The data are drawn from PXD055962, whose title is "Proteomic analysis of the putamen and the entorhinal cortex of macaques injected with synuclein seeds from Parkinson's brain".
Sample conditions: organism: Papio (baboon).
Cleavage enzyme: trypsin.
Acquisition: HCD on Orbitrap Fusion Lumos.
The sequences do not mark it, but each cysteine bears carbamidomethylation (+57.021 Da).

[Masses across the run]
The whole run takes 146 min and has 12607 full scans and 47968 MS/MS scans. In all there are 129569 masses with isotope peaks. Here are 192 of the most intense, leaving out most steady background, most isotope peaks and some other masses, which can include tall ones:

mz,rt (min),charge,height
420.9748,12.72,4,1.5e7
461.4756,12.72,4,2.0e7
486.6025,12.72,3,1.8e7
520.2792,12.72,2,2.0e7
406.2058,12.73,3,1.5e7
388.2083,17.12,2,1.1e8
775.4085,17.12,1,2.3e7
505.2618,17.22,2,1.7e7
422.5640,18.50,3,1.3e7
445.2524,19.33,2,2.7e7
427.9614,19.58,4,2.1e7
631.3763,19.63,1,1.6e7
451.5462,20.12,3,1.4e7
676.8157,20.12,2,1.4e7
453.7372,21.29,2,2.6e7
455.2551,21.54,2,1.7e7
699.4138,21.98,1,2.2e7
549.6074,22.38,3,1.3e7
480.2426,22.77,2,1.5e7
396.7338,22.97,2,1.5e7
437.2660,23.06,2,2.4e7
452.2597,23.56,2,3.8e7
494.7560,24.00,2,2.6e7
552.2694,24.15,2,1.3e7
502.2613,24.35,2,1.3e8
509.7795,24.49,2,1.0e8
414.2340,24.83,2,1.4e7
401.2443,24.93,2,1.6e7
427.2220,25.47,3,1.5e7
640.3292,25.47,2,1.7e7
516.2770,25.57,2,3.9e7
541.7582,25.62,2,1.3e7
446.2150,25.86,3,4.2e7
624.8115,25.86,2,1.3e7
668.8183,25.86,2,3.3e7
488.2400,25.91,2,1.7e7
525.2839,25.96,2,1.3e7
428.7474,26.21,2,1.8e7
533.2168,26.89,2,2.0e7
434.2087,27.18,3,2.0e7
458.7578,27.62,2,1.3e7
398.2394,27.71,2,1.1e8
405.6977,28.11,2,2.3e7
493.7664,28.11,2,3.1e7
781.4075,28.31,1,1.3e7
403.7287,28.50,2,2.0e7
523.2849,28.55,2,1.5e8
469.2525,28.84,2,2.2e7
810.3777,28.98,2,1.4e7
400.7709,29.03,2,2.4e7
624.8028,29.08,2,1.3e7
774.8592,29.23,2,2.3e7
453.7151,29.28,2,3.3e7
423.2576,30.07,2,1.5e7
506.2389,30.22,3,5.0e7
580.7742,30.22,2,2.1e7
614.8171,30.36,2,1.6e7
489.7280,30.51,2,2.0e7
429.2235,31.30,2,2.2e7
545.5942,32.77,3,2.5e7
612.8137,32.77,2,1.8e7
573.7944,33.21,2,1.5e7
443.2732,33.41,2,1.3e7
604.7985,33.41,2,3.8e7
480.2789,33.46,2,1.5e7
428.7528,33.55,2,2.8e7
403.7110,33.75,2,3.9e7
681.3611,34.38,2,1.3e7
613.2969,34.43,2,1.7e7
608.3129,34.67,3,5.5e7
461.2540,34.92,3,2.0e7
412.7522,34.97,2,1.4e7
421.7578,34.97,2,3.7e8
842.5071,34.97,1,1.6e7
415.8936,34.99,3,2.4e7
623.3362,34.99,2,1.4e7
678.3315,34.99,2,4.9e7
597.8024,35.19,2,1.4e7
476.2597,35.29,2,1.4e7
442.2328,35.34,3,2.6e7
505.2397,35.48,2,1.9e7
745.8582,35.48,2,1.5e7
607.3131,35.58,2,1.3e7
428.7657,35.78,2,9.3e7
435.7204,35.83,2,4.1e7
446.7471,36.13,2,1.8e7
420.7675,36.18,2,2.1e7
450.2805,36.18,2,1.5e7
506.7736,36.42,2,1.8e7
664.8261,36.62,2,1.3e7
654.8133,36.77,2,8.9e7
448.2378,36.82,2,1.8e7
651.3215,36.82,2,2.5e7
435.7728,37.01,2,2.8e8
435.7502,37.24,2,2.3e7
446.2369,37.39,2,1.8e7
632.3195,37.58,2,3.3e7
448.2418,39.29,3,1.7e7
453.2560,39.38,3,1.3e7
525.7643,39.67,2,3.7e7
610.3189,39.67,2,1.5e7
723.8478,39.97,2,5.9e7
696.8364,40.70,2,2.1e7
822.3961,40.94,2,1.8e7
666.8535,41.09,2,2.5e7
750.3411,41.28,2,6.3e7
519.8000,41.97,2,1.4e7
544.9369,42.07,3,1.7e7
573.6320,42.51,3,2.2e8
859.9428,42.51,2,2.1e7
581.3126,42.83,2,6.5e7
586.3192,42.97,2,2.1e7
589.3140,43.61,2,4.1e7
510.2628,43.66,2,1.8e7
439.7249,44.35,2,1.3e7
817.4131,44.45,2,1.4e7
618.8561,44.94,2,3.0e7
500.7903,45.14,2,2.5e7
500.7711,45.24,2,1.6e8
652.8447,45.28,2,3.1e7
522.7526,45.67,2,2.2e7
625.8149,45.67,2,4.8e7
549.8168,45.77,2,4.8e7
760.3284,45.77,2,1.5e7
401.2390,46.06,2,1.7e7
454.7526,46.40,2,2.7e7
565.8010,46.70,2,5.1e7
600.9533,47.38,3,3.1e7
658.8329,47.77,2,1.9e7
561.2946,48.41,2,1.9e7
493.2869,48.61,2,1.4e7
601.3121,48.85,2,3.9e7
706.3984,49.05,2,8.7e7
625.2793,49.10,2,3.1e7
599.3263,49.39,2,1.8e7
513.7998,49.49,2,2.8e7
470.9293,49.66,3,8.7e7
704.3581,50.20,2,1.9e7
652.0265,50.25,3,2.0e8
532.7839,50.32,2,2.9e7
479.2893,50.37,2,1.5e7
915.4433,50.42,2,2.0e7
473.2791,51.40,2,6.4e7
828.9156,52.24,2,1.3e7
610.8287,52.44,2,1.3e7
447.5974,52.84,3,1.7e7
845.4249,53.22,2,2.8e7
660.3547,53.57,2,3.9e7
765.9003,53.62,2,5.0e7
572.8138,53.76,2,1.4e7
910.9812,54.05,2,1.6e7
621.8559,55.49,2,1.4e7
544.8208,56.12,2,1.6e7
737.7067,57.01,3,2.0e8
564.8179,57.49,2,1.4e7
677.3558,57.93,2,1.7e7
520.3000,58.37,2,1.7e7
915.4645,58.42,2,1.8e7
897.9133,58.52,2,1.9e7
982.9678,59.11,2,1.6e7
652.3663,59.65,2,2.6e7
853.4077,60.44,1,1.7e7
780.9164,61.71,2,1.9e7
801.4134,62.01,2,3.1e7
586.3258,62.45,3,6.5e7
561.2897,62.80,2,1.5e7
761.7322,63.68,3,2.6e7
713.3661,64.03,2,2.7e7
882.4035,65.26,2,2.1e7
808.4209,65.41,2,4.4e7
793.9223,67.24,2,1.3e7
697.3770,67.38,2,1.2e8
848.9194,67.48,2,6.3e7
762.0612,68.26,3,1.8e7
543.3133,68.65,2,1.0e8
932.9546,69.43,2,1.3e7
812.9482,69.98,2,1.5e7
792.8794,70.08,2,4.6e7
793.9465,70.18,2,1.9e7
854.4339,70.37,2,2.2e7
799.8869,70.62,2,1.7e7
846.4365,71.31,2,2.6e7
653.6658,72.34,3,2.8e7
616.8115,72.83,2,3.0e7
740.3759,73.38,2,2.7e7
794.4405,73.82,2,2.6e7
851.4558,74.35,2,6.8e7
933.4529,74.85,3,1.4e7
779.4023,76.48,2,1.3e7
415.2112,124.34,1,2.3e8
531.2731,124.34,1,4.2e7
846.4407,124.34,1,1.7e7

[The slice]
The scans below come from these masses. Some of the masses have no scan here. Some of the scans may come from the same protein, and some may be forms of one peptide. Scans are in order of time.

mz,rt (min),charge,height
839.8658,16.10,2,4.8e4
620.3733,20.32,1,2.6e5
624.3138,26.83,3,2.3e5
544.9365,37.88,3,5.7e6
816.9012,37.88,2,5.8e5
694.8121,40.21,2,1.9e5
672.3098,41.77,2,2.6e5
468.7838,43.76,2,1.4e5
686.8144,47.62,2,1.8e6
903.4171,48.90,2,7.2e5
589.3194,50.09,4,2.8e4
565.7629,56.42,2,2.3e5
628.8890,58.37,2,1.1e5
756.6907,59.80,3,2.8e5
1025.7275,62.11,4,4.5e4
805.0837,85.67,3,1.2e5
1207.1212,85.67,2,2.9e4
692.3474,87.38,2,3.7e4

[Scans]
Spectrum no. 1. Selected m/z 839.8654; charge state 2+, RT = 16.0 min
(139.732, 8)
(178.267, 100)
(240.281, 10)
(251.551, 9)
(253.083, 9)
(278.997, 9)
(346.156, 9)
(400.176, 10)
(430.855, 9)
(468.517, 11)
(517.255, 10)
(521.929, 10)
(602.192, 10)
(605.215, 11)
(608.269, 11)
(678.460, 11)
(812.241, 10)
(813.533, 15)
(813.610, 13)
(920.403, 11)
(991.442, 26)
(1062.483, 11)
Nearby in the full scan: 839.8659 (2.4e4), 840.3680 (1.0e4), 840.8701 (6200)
Labelled peaks: 991.442 [y9]; 1062.483 [y10]; 920.403 [y8]
ID: EQGSNTAAENTGTNER (prob. 60%)
Protein: Ig-like domain-containing protein (A0A8I5N554, Papio anubis), if the peptide is right

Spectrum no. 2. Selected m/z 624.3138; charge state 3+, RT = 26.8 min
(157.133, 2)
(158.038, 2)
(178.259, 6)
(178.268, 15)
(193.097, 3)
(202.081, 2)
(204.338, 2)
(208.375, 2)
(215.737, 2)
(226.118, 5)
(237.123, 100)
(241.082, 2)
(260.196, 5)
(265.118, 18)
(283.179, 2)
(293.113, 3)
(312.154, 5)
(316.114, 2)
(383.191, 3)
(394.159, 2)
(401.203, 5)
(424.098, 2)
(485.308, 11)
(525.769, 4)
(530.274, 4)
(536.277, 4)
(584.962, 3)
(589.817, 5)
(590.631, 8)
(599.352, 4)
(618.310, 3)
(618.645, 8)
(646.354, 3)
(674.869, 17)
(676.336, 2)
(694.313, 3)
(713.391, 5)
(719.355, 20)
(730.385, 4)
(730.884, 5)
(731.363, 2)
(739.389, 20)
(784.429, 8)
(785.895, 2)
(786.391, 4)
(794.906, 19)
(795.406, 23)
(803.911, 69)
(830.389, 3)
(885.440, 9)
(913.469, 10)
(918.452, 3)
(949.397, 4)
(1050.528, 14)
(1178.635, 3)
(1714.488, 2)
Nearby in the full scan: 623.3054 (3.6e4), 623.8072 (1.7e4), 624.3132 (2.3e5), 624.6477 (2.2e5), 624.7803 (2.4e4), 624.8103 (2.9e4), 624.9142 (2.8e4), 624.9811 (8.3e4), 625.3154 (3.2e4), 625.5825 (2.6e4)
Labelled peaks: 237.123 [a2]; 803.911 [y14++]; 795.406 [y14-NH3++]; 739.389 [y13++]; 794.906 [y14-H2O++]; 265.118 [b2]; 674.869 [y12++]; 1050.528 [y9]; 485.308 [y4]; 913.469 [y8]; 885.440 [y15++]; 590.631 [y15+++]; 618.645 [precursor-NH3+++]; 784.429 [y7]; 260.196 [y2]; 730.884 [y13-NH3++]; 713.391 [y6]; 226.118 [int PQ]; 589.817 [y10++]; 730.385 [y13-H2O++]; 525.769 [y9++]; 536.277 [y14+++]; 599.352 [y5]; 618.310 [precursor-H2O+++]; 646.354 [y11++]; 293.113 [int YE]; 1178.635 [y10]; 394.159 [b3]; 316.114 [int EEG]
ID: TYEEGLKHEANNPQLK (prob. 99%)
Protein: Stress-induced-phosphoprotein 1 (STIP1, A0A096MXV0, Papio anubis)

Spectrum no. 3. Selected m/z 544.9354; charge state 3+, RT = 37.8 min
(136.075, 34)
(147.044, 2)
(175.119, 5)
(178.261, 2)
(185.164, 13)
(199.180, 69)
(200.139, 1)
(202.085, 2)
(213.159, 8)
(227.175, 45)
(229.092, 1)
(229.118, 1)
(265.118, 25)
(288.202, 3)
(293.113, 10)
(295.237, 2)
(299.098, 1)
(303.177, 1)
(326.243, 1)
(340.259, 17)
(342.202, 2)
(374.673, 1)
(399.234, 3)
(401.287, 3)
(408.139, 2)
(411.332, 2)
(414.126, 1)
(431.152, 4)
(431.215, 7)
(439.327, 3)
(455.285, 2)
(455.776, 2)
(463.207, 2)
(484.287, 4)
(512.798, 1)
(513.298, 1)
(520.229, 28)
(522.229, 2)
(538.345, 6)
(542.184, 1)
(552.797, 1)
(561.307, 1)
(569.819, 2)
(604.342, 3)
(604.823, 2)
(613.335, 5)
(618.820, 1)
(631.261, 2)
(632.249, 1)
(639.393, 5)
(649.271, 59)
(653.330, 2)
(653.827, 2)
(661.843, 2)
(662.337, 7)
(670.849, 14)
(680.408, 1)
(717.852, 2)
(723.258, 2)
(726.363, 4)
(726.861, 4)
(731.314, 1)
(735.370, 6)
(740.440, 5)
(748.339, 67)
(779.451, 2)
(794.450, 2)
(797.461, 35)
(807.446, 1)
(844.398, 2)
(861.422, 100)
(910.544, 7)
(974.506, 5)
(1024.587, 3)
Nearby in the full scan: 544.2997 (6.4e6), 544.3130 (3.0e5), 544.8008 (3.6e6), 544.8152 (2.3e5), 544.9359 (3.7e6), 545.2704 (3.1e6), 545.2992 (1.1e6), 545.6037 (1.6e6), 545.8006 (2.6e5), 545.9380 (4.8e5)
Labelled peaks: 797.461 [y7]; 136.075 [imm(Y)]; 265.118 [a2]; 670.849 [y12++]; 293.113 [b2]; 910.544 [y8]; 662.337 [y12-NH3++]; 735.370 [y13++]; 538.345 [y4]; 175.119 [y1]; 639.393 [y5]; 740.440 [y6]; 613.335 [y11++]; 726.861 [y13-NH3++]; 431.152 [int DSNN]; 726.363 [y13-H2O++]; 288.202 [y2]; 1024.587 [y9]; 399.234 [y7++]; 401.287 [y3]; 455.776 [y8++]; 569.819 [y10++]; 604.823 [y11-NH3++]; 408.139 [b3]; 779.451 [y7-H2O]; 661.843 [y12-H2O++]; 723.258 [b6]; 513.298 [y9++ isotope]; 512.798 [y9++]; 561.307 [y10-NH3++]
ID: YEDSNNLGTTHLLR (prob. 99%)
Protein: Cytochrome b-c1 complex subunit 2, mitochondrial (UQCRC2, A0A096NHA5, Papio anubis)

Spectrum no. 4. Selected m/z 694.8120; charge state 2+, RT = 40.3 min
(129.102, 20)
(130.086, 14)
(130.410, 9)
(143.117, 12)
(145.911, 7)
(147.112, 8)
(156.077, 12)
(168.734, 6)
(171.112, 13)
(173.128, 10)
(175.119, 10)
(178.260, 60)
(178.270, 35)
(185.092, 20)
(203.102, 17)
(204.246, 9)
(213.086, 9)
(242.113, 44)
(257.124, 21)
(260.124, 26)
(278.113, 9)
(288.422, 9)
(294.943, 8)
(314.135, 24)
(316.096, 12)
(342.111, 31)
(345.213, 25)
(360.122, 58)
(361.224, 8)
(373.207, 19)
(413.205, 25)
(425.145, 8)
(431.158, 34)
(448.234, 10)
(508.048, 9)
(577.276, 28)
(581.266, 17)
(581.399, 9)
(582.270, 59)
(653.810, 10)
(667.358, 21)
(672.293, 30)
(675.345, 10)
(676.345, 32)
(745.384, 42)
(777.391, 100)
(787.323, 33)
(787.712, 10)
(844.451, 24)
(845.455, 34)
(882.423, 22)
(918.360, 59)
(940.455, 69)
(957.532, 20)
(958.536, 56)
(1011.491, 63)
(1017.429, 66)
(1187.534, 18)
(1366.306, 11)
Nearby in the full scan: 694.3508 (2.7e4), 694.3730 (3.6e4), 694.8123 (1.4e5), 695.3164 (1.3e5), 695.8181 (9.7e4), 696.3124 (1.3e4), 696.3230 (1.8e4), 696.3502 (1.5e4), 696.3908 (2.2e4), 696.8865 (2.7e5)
Labelled peaks: 777.391 [y6]; 940.455 [y7]; 1011.491 [y8]; 360.122 [b3-H2O]; 431.158 [b4-H2O]; 676.345 [y5]; 577.276 [y4]; 314.135 [b3-CH4SO]; 203.102 [a2]; 175.119 [y1]; 448.234 [y3]; 213.086 [b2-H2O]
ID: ETM(ox)AYTVECLR (prob. 99%)
Protein: Cytochrome b-c1 complex subunit 2, mitochondrial (UQCRC2, A0A096NHA5, Papio anubis)

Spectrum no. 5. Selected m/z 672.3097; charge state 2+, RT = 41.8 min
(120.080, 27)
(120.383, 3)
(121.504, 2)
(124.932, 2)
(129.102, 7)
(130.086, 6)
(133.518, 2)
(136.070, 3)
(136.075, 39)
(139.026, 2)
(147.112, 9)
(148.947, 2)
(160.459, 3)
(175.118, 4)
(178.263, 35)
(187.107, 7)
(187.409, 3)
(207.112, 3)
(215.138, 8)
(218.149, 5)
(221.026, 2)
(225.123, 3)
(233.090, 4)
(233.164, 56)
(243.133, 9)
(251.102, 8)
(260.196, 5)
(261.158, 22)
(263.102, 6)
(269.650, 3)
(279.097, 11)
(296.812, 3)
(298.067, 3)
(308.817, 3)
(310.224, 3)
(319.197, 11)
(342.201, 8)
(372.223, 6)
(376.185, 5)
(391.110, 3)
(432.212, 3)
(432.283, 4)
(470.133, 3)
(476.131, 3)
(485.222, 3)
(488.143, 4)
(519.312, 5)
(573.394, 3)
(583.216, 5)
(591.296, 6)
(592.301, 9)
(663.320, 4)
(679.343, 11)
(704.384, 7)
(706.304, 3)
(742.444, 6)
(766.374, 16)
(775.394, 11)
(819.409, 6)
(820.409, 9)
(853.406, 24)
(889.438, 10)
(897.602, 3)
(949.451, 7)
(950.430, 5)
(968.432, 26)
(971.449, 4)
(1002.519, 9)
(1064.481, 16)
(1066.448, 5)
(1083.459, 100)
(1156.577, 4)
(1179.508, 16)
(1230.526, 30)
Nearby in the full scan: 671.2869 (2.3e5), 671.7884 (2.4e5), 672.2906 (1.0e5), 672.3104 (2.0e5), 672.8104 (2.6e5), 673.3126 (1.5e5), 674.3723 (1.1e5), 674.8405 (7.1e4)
Labelled peaks: 1083.459 [y10]; 233.164 [a2]; 1230.526 [y11]; 120.080 [imm(F)]; 968.432 [y9]; 853.406 [y8]; 261.158 [b2]; 766.374 [y7]; 319.197 [y3]; 679.343 [y6]; 147.112 [y1]; 215.138 [int LT]; 129.102 [y1-H2O]; 263.102 [int FD]; 130.086 [y1-NH3]; 519.312 [y5]; 376.185 [b3]; 950.430 [y9-H2O]; 218.149 [y2]; 432.283 [y4]
ID: IFDDSSCSLTAK (prob. 99%)
Protein: Choline transporter-like protein 2 (SLC44A2, A0A0A0MUD5, Papio anubis)

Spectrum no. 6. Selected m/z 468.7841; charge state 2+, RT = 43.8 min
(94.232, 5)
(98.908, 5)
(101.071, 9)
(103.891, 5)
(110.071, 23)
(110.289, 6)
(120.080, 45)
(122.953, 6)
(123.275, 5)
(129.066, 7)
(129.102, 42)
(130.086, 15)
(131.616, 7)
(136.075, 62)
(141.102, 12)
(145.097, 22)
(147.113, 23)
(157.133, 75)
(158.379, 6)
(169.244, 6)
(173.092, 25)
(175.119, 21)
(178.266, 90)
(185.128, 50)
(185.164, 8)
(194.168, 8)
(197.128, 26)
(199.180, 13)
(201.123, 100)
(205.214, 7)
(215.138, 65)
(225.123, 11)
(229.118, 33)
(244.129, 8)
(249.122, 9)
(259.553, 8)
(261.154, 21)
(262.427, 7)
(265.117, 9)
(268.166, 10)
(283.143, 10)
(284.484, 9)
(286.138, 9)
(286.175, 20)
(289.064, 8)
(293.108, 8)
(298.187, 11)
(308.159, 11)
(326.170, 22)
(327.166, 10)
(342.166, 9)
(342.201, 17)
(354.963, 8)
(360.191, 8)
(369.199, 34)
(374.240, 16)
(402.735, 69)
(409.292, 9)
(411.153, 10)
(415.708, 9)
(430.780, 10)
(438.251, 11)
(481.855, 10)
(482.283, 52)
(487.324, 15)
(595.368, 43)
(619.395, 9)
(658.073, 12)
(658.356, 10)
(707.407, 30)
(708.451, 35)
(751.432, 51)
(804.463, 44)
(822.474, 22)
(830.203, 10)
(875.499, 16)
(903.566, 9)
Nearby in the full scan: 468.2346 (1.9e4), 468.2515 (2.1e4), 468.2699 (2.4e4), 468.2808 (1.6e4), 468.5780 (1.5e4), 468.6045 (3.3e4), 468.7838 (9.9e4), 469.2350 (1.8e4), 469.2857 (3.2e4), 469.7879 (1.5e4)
Labelled peaks: 201.123 [a2]; 482.283 [y4]; 595.368 [y5]; 708.451 [y6]; 369.199 [y3]; 229.118 [b2]; 110.071 [imm(H)]; 175.119 [y1]; 342.201 [b3]; 298.187 [y5++]
ID: DILLIGHR (prob. 99%)
Protein: Cytoplasmic phosphatidylinositol transfer protein 1 (PITPNC1, A0A2I3LG71, Papio anubis)

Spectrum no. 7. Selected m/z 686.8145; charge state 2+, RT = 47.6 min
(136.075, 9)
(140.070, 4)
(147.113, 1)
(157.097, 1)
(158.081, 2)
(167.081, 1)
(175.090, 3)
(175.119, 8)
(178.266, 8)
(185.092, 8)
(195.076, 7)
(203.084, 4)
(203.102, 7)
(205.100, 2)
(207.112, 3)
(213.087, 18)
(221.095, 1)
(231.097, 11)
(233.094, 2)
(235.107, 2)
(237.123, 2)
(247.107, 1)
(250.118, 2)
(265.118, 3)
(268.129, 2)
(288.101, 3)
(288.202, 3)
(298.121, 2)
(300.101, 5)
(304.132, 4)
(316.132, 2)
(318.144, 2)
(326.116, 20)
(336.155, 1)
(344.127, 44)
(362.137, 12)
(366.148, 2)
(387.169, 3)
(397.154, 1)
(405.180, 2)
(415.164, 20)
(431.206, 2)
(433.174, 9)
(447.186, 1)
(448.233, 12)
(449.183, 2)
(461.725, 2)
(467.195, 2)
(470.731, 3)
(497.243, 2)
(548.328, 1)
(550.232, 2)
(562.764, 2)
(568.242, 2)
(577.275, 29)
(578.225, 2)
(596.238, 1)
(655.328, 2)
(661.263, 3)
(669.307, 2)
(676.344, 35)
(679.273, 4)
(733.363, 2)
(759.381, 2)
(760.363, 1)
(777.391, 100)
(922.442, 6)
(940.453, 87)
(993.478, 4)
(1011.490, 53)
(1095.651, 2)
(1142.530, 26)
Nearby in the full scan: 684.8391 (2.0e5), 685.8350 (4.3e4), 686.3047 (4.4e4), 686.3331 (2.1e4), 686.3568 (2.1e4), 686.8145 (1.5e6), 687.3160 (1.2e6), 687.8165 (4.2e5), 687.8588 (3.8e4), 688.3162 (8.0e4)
Relative to scan 4, this peptide measures about 16.00 Da lighter. Shared peaks include scan 4's y1, y3, y4, y5, y6, y7 and y8.
Labelled peaks: 777.391 [y6]; 940.453 [y7]; 1011.490 [y8]; 344.127 [b3-H2O]; 676.344 [y5]; 577.275 [y4]; 1142.530 [y9]; 415.164 [b4-H2O]; 213.087 [b2-H2O]; 448.233 [y3]; 362.137 [b3]; 231.097 [b2]; 136.075 [imm(Y)]; 433.174 [b4]; 175.119 [y1]; 203.102 [a2]; 922.442 [y7-H2O]; 993.478 [y8-H2O]; 203.084 [int MA]; 679.273 [b6-H2O]; 304.132 [int TMA]; 175.090 [int MA-CO]; 265.118 [int YT]; 207.112 [int AY-CO]; 288.202 [y2]; 470.731 [y7++]; 233.094 [int TM]; 578.225 [b5-H2O]; 205.100 [int TM-CO]; 366.148 [int MAY]; 759.381 [y6-H2O]; 318.144 [int AYT-H2O]; 405.180 [a4]; 461.725 [y7-H2O++]; 562.764 [y9-H2O++]; 235.107 [int AY]; 467.195 [int TMAY]; 497.243 [y8-H2O++]; 431.206 [y3-NH3]; 568.242 [a5]; 237.123 [int YT-CO]; 760.363 [y6-NH3]; 336.155 [int AYT]; 596.238 [b5]; 247.107 [int YT-H2O]
ID: ETMAYTVECLR (prob. 99%)
Protein: Cytochrome b-c1 complex subunit 2, mitochondrial (UQCRC2, A0A096NHA5, Papio anubis)

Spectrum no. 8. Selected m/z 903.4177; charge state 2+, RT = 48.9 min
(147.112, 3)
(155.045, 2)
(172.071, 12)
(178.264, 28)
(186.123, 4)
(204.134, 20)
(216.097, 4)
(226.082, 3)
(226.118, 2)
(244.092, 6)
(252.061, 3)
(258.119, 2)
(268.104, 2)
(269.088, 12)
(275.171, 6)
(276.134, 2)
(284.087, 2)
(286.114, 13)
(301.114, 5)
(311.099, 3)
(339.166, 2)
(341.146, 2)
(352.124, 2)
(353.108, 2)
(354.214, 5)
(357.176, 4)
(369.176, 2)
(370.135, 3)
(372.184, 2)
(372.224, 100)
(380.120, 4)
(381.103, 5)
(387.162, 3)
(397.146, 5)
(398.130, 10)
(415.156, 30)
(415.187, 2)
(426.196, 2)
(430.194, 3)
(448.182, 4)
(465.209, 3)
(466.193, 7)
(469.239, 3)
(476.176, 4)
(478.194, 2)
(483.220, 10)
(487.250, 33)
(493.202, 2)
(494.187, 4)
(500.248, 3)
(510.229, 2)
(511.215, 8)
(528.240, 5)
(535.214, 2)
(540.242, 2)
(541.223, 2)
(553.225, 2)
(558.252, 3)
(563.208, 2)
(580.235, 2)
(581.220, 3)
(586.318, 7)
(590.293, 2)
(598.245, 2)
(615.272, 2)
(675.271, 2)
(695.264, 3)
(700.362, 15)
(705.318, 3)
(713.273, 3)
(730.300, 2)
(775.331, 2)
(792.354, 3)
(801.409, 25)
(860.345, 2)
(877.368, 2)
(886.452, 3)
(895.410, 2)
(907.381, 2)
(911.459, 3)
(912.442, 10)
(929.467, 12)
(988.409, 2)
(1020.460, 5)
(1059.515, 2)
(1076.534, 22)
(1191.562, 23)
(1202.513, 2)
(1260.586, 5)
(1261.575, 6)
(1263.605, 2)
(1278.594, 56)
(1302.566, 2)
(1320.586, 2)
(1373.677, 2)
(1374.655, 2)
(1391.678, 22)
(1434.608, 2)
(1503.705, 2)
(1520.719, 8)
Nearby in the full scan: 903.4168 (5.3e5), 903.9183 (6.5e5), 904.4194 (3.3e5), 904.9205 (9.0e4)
Labelled peaks: 372.224 [y4]; 1278.594 [y12]; 487.250 [y5]; 415.156 [b4]; 801.409 [y8]; 1191.562 [y11]; 1391.678 [y13]; 1076.534 [y10]; 204.134 [y2]; 700.362 [y7]; 286.114 [b3]; 929.467 [y9]; 269.088 [b3-NH3]; 172.071 [b2]; 398.130 [b4-NH3]; 912.442 [y9-NH3]; 1520.719 [y14]; 511.215 [b5-NH3]; 586.318 [y6]; 244.092 [int NE]; 1261.575 [y12-NH3]; 275.171 [y3]; 301.114 [int GNE]; 1260.586 [y12-H2O]; 354.214 [y4-H2O]; 397.146 [b4-H2O]; 528.240 [b5]; 357.176 [int NEL]; 186.123 [y2-H2O]; 216.097 [int TN]; 387.162 [a4]; 911.459 [y9-H2O]; 500.248 [a5]; 713.273 [b7-NH3]; 226.082 [int NE-H2O]; 147.112 [y1]; 430.194 [int TNVD]; 469.239 [y5-H2O]; 877.368 [b8]; 155.045 [b2-NH3]; 510.229 [b5-H2O]; 730.300 [b7]; 426.196 [int NVDP]; 268.104 [b3-H2O]; 1302.566 [b12-NH3]; 341.146 [int DPAG]; 598.245 [b6-NH3]; 226.118 [int PAG]; 276.134 [int FQ]; 478.194 [int SDFQ]; 1059.515 [y10-NH3]; 1503.705 [y14-NH3]; 258.119 [a3]; 615.272 [b6]; 1374.655 [y13-NH3]; 339.166 [int NEL-H2O]; 1373.677 [y13-H2O]; 860.345 [b8-NH3]; 1202.513 [b11-H2O]; 1434.608 [b13]
ID: NGNELSDFQTNVDPAGK (prob. 99%)
Protein: Ig-like domain-containing protein (A0A8I5N554, Papio anubis)

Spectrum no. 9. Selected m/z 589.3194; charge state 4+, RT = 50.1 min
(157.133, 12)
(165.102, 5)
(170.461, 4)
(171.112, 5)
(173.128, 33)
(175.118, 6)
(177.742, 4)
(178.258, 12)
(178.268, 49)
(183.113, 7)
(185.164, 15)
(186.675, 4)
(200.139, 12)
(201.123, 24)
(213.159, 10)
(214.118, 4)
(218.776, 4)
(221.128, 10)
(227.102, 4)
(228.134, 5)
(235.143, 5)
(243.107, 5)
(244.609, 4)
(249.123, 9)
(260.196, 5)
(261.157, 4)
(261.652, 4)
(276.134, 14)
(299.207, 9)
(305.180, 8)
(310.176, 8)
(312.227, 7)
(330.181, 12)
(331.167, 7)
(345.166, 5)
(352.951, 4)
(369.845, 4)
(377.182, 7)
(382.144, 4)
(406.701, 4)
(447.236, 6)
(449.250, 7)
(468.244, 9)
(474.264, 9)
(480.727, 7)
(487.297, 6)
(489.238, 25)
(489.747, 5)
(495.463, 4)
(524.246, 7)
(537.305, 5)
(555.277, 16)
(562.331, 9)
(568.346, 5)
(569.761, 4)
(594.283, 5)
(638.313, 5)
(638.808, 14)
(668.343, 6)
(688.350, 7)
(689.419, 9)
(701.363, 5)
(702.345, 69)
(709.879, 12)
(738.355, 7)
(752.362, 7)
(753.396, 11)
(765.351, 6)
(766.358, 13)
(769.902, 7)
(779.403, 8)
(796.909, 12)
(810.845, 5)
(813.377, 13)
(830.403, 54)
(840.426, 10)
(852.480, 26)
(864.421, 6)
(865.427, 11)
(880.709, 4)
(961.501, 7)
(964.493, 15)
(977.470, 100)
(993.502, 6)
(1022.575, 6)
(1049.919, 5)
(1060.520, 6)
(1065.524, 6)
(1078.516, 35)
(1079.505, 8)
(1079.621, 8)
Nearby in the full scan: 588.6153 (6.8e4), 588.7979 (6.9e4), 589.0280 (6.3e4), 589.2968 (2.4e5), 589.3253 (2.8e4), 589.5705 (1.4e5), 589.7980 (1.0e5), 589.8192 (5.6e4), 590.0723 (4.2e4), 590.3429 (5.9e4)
Labelled peaks: 709.879 [y11++]; 796.909 [y13++]; 753.396 [y12++]; 840.426 [y14++]; 562.331 [b5]; 449.250 [b4]; 738.355 [y5]; 447.236 [y3]; 701.363 [y11-NH3++]; 171.112 [a2]; 261.157 [y2]
ID: TPHLILSSSSQRPVIYQWNK (prob. 90%)
Protein: Leucine-rich glioma-inactivated protein 1 (LGI1, A0A2I3MHY1, Papio anubis)
Probable second peptide in the scan: VTFQFSYGTK, charge 2, m/z 589.30; its peaks: 201.123 [b2]; 305.180 [y3]; 468.244 [y4]; 555.277 [y5]; 702.345 [y6]; 830.403 [y7]; 977.470 [y8]; 1078.516 [y9]

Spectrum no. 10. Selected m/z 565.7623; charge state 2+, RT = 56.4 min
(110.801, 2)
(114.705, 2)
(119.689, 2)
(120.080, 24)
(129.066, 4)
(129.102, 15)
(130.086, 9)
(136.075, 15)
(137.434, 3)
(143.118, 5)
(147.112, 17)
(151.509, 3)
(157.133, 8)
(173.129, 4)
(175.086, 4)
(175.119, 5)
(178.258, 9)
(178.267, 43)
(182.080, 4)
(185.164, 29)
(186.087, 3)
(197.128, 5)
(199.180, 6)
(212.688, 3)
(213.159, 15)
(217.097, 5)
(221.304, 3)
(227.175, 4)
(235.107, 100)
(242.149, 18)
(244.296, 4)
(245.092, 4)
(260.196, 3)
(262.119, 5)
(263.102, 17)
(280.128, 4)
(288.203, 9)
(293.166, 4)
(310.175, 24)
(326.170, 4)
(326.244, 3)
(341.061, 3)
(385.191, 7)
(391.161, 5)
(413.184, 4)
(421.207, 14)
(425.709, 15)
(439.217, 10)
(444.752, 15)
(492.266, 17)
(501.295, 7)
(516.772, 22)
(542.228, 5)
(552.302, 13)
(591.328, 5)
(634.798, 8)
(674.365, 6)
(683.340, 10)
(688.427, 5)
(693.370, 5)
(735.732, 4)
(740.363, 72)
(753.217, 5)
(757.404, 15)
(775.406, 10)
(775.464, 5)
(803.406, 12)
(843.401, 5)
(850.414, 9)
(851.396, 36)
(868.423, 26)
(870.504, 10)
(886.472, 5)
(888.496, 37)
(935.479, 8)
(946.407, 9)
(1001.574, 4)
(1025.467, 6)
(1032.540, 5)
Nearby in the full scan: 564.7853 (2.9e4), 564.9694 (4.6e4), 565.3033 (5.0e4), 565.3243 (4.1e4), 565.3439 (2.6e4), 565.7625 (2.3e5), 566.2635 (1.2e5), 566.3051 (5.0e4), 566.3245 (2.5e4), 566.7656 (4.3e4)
Labelled peaks: 235.107 [a2]; 740.363 [y6]; 851.396 [y7-NH3]; 868.423 [y7]; 120.080 [imm(F)]; 310.175 [y2]; 147.112 [y1]; 263.102 [b2]; 129.102 [y1-H2O]; 425.709 [y7-H2O++]; 136.075 [imm(Y)]; 421.207 [y3-H2O]; 552.302 [y4]; 439.217 [y3]; 683.340 [y5]; 130.086 [y1-NH3]; 850.414 [y7-H2O]; 391.161 [b3]; 245.092 [b2-H2O]; 186.087 [int QG]
ID: DFQGMLEYK (prob. 99%)
Protein: Unconventional myosin-Va (A0A2I3LUX1, Papio anubis)

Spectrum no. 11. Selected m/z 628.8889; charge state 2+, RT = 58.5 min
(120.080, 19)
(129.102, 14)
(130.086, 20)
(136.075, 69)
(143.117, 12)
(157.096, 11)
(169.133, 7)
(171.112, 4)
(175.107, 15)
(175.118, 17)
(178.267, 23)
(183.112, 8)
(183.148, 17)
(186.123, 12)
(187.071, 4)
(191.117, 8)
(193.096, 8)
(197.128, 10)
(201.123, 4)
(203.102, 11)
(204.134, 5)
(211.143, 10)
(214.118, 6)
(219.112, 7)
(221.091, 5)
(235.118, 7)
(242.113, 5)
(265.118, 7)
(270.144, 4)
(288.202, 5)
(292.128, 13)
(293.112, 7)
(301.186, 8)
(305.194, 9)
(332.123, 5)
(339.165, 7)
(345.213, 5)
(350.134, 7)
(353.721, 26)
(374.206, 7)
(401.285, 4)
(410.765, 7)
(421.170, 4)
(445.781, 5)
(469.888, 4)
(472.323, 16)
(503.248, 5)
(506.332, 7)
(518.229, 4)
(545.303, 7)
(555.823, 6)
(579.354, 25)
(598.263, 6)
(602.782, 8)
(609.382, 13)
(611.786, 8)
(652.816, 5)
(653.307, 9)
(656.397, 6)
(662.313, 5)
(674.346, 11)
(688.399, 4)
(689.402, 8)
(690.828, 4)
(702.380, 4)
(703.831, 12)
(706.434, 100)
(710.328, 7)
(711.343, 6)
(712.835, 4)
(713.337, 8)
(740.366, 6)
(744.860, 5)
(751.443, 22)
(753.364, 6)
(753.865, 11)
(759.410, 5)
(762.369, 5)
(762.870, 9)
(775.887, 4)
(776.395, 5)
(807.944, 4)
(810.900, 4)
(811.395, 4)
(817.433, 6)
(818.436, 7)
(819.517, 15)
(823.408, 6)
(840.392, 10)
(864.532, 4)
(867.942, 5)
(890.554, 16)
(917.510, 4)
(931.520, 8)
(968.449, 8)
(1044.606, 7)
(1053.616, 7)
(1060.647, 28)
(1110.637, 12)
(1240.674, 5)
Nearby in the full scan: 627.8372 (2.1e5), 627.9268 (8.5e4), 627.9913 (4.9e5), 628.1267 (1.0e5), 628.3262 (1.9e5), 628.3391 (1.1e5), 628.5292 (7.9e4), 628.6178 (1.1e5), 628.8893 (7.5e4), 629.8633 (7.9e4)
Labelled peaks: 1060.647 [y10]; 579.354 [y11++]; 751.443 [y7]; 175.118 [y1]; 197.128 [b2]; 169.133 [a2]; 506.332 [b5]; 864.532 [y8]
ID: VPPVLPAPLTPR (prob. 90%)
Protein: Centrosomal protein 170B (CEP170B, A0A096NK34, Papio anubis)

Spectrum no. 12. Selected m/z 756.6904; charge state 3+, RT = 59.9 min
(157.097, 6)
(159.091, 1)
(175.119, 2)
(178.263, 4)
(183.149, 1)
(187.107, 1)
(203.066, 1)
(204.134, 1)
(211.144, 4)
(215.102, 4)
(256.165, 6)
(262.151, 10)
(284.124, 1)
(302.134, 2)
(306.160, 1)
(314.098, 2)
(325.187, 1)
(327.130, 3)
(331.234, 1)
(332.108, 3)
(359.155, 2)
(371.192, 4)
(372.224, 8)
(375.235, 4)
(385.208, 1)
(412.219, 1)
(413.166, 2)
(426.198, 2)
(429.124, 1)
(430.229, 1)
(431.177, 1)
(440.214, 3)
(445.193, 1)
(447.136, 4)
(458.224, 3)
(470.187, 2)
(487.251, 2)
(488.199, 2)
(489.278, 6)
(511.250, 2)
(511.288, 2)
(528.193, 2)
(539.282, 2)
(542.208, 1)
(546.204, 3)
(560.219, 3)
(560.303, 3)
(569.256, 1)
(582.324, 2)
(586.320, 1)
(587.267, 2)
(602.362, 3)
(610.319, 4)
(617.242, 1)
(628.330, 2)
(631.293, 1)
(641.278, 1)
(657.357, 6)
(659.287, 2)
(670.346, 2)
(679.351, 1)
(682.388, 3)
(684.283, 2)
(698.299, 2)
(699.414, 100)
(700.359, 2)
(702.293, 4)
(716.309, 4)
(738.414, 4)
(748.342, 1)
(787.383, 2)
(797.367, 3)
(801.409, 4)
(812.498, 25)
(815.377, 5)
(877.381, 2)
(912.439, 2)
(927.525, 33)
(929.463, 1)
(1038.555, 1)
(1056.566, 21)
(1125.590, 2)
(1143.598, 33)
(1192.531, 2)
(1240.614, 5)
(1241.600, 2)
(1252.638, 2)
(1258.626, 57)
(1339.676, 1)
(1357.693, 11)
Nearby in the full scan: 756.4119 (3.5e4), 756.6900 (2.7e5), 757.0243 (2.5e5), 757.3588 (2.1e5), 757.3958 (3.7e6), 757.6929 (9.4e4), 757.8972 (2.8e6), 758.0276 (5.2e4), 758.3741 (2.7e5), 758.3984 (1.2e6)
Against scan 8, this peptide measures about 462.23 Da heavier. Shared peaks include that scan's y2, y4, y5, y6, y7, y8 and y9. Shifted by that mass: scan 8's b3 to 748.342 (b6 here), b4 to 877.381 (b7 here), b7 to 1192.531 (b10 here).
Labelled peaks: 372.224 [y4]; 801.409 [y8]; 700.359 [y7]; 1192.531 [b10]; 912.439 [y9-NH3]; 487.251 [y5]; 877.381 [b7]; 159.091 [imm(W)]; 306.160 [a2]; 187.107 [y2-NH3]; 929.463 [y9]; 586.320 [y6]; 748.342 [b6]; 204.134 [y2]; 631.293 [y12-NH3++]
ID: WFKN(deam)GNELSDFQTNVDPAGK (prob. 70%) / WFKNGN(deam)ELSDFQTNVDPAGK (prob. 15%)
Localization is not certain.
Protein: Ig-like domain-containing protein (A0A8I5N554, Papio anubis)

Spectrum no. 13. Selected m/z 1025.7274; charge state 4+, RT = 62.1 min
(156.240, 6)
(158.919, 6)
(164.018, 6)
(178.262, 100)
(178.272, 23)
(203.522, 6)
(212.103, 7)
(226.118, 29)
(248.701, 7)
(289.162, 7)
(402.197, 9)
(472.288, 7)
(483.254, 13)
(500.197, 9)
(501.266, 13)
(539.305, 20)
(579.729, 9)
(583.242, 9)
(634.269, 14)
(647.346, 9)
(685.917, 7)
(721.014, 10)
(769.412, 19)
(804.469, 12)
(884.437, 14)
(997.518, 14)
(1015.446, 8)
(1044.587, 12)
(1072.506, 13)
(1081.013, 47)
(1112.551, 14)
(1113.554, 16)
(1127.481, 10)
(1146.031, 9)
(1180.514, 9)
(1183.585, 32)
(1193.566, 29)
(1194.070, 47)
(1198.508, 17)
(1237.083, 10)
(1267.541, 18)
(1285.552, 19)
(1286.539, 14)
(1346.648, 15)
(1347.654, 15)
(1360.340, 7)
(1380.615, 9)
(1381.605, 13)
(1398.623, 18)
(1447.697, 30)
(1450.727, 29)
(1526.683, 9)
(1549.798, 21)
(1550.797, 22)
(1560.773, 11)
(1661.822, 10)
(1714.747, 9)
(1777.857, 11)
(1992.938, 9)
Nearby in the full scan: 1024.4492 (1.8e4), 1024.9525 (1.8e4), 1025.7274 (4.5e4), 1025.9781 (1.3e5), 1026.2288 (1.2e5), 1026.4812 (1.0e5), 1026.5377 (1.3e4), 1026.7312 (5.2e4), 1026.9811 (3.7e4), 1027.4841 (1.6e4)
Labelled peaks: 1081.013 [y19++]; 1194.070 [y21++ isotope]; 1183.585 [y10]; 1447.697 [y12]; 1193.566 [y21++]; 226.118 [int PQ]; 539.305 [y4]; 769.412 [y6]; 1285.552 [b12]; 1267.541 [b12-H2O]; 1398.623 [b13]; 1198.508 [b11]; 1113.554 [y9 isotope]; 1347.654 [y11 isotope]; 1346.648 [y11]; 634.269 [b12-H2O++]; 997.518 [y8]; 1112.551 [y9]; 884.437 [y7]; 1072.506 [y19-NH3++]; 1381.605 [b13-NH3]; 1560.773 [y13]; 1237.083 [y22++]; 721.014 [y19+++]; 1661.822 [y14]; 1127.481 [b10]; 1992.938 [y17]; 500.197 [int PASED]; 1380.615 [b13-H2O]; 1526.683 [b14]; 1714.747 [b16]; 289.162 [y2]; 212.103 [int PN]
ID: AAEPNNHTEYASIQTSPQPASEDTLTYADLDMVHLNR (prob. 99%)
Protein: Ig-like domain-containing protein (A0A8I5N554, Papio anubis)
Probable second peptide in the scan: TSVNVVGDSFGAGIVYHLSK, charge 2, m/z 1025.53; its peaks: 402.197 [b4]; 501.266 [b5]; 647.346 [y5]; 1044.587 [y10]; 1450.727 [y14]; 1549.798 [y15]

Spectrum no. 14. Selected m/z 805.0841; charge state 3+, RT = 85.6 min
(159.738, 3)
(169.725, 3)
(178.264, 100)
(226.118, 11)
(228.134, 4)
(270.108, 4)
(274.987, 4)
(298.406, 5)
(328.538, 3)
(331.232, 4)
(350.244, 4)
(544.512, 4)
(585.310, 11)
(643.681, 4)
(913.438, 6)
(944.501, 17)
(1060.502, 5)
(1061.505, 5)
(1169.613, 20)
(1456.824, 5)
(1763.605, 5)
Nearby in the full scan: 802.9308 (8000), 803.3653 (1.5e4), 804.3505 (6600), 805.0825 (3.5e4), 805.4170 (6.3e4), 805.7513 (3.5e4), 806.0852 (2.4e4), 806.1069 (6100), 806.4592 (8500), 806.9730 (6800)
Labelled peaks: 1169.613 [y12]; 944.501 [y9]; 585.310 [y12++]; 226.118 [int APG]; 913.438 [b7]; 1061.505 [b8 isotope]; 1060.502 [b8]; 228.134 [b2]
ID: VQEIWQEFLAPGAPSAINLDSK (prob. 60%)
Protein: Regulator of G protein signaling 7 (RGS7, A0A2I3LQE7, Papio anubis), if the peptide is right

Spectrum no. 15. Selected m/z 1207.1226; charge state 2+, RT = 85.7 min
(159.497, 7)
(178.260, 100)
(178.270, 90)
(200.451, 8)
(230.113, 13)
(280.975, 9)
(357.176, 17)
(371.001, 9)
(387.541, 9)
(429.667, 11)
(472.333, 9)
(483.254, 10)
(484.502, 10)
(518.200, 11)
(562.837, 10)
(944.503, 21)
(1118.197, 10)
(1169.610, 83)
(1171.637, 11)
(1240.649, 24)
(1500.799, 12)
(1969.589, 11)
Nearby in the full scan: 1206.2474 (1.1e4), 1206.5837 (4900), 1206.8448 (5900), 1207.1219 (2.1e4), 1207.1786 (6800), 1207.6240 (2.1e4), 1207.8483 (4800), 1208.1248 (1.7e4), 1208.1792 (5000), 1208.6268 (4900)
Labelled peaks: 1169.610 [y12]; 1240.649 [y13]; 944.503 [y9]; 357.176 [b3]; 1500.799 [y15]; 483.254 [int PSAIN]
ID: VQEIWQEFLAPGAPSAINLDSK (prob. 60%)
Protein: Regulator of G protein signaling 7 (RGS7, A0A2I3LQE7, Papio anubis), if the peptide is right

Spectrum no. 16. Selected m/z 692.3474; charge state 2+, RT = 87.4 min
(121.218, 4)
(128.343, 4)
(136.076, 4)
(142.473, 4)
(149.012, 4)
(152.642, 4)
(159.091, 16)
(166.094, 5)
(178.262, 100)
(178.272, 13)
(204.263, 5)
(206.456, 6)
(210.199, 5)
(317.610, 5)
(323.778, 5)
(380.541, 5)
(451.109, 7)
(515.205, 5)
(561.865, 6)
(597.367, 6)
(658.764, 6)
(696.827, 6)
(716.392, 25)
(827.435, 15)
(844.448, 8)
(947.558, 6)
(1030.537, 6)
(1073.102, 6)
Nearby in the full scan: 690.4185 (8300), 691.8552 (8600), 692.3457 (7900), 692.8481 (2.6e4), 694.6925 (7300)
Labelled peaks: 716.392 [y6]; 159.091 [imm(W)]; 827.435 [y7-NH3]; 844.448 [y7]; 1030.537 [y8]
ID: (pyro)-QELWQGLEELR (prob. 90%)
Protein: Serine/threonine-protein phosphatase 2A 56 kDa regulatory subunit (PPP2R5B, B0CM71, Papio anubis)

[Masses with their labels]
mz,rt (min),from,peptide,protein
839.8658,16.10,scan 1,EQGSNTAAENTGTNER (uncertain),"Ig-like domain-containing protein (A0A8I5N554), if the peptide is right"
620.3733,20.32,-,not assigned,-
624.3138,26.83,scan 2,TYEEGLKHEANNPQLK,STIP1
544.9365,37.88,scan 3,YEDSNNLGTTHLLR,UQCRC2
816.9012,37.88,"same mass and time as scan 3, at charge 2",YEDSNNLGTTHLLR,UQCRC2
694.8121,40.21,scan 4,ETM(ox)AYTVECLR,UQCRC2
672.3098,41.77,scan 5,IFDDSSCSLTAK,SLC44A2
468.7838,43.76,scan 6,DILLIGHR,PITPNC1
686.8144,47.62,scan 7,ETMAYTVECLR,UQCRC2
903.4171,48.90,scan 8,NGNELSDFQTNVDPAGK,Ig-like domain-containing protein (A0A8I5N554)
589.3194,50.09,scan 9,TPHLILSSSSQRPVIYQWNK,LGI1
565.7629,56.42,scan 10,DFQGMLEYK,Unconventional myosin-Va (A0A2I3LUX1)
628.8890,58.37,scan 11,VPPVLPAPLTPR,CEP170B
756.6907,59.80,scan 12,WFKN(deam)GNELSDFQTNVDPAGK (site uncertain),Ig-like domain-containing protein (A0A8I5N554)
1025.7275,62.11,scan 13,AAEPNNHTEYASIQTSPQPASEDTLTYADLDMVHLNR,Ig-like domain-containing protein (A0A8I5N554)
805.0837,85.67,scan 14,VQEIWQEFLAPGAPSAINLDSK (uncertain),"RGS7, if the peptide is right"
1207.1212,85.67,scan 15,VQEIWQEFLAPGAPSAINLDSK (uncertain),"RGS7, if the peptide is right"
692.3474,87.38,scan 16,(pyro)-QELWQGLEELR,PPP2R5B

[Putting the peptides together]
- Scans 3, 4 and 7: 2 peptides of Cytochrome b-c1 complex subunit 2, mitochondrial (UQCRC2, A0A096NHA5, Papio anubis). These scans cover residues 71-84 and 117-127 of its 453 residues.
- Scans 8, 12 and 13: 3 peptides of Ig-like domain-containing protein (A0A8I5N554, Papio anubis). These scans cover residues 183-202 and 447-483 of its 507 residues. Scan 1 may belong here too.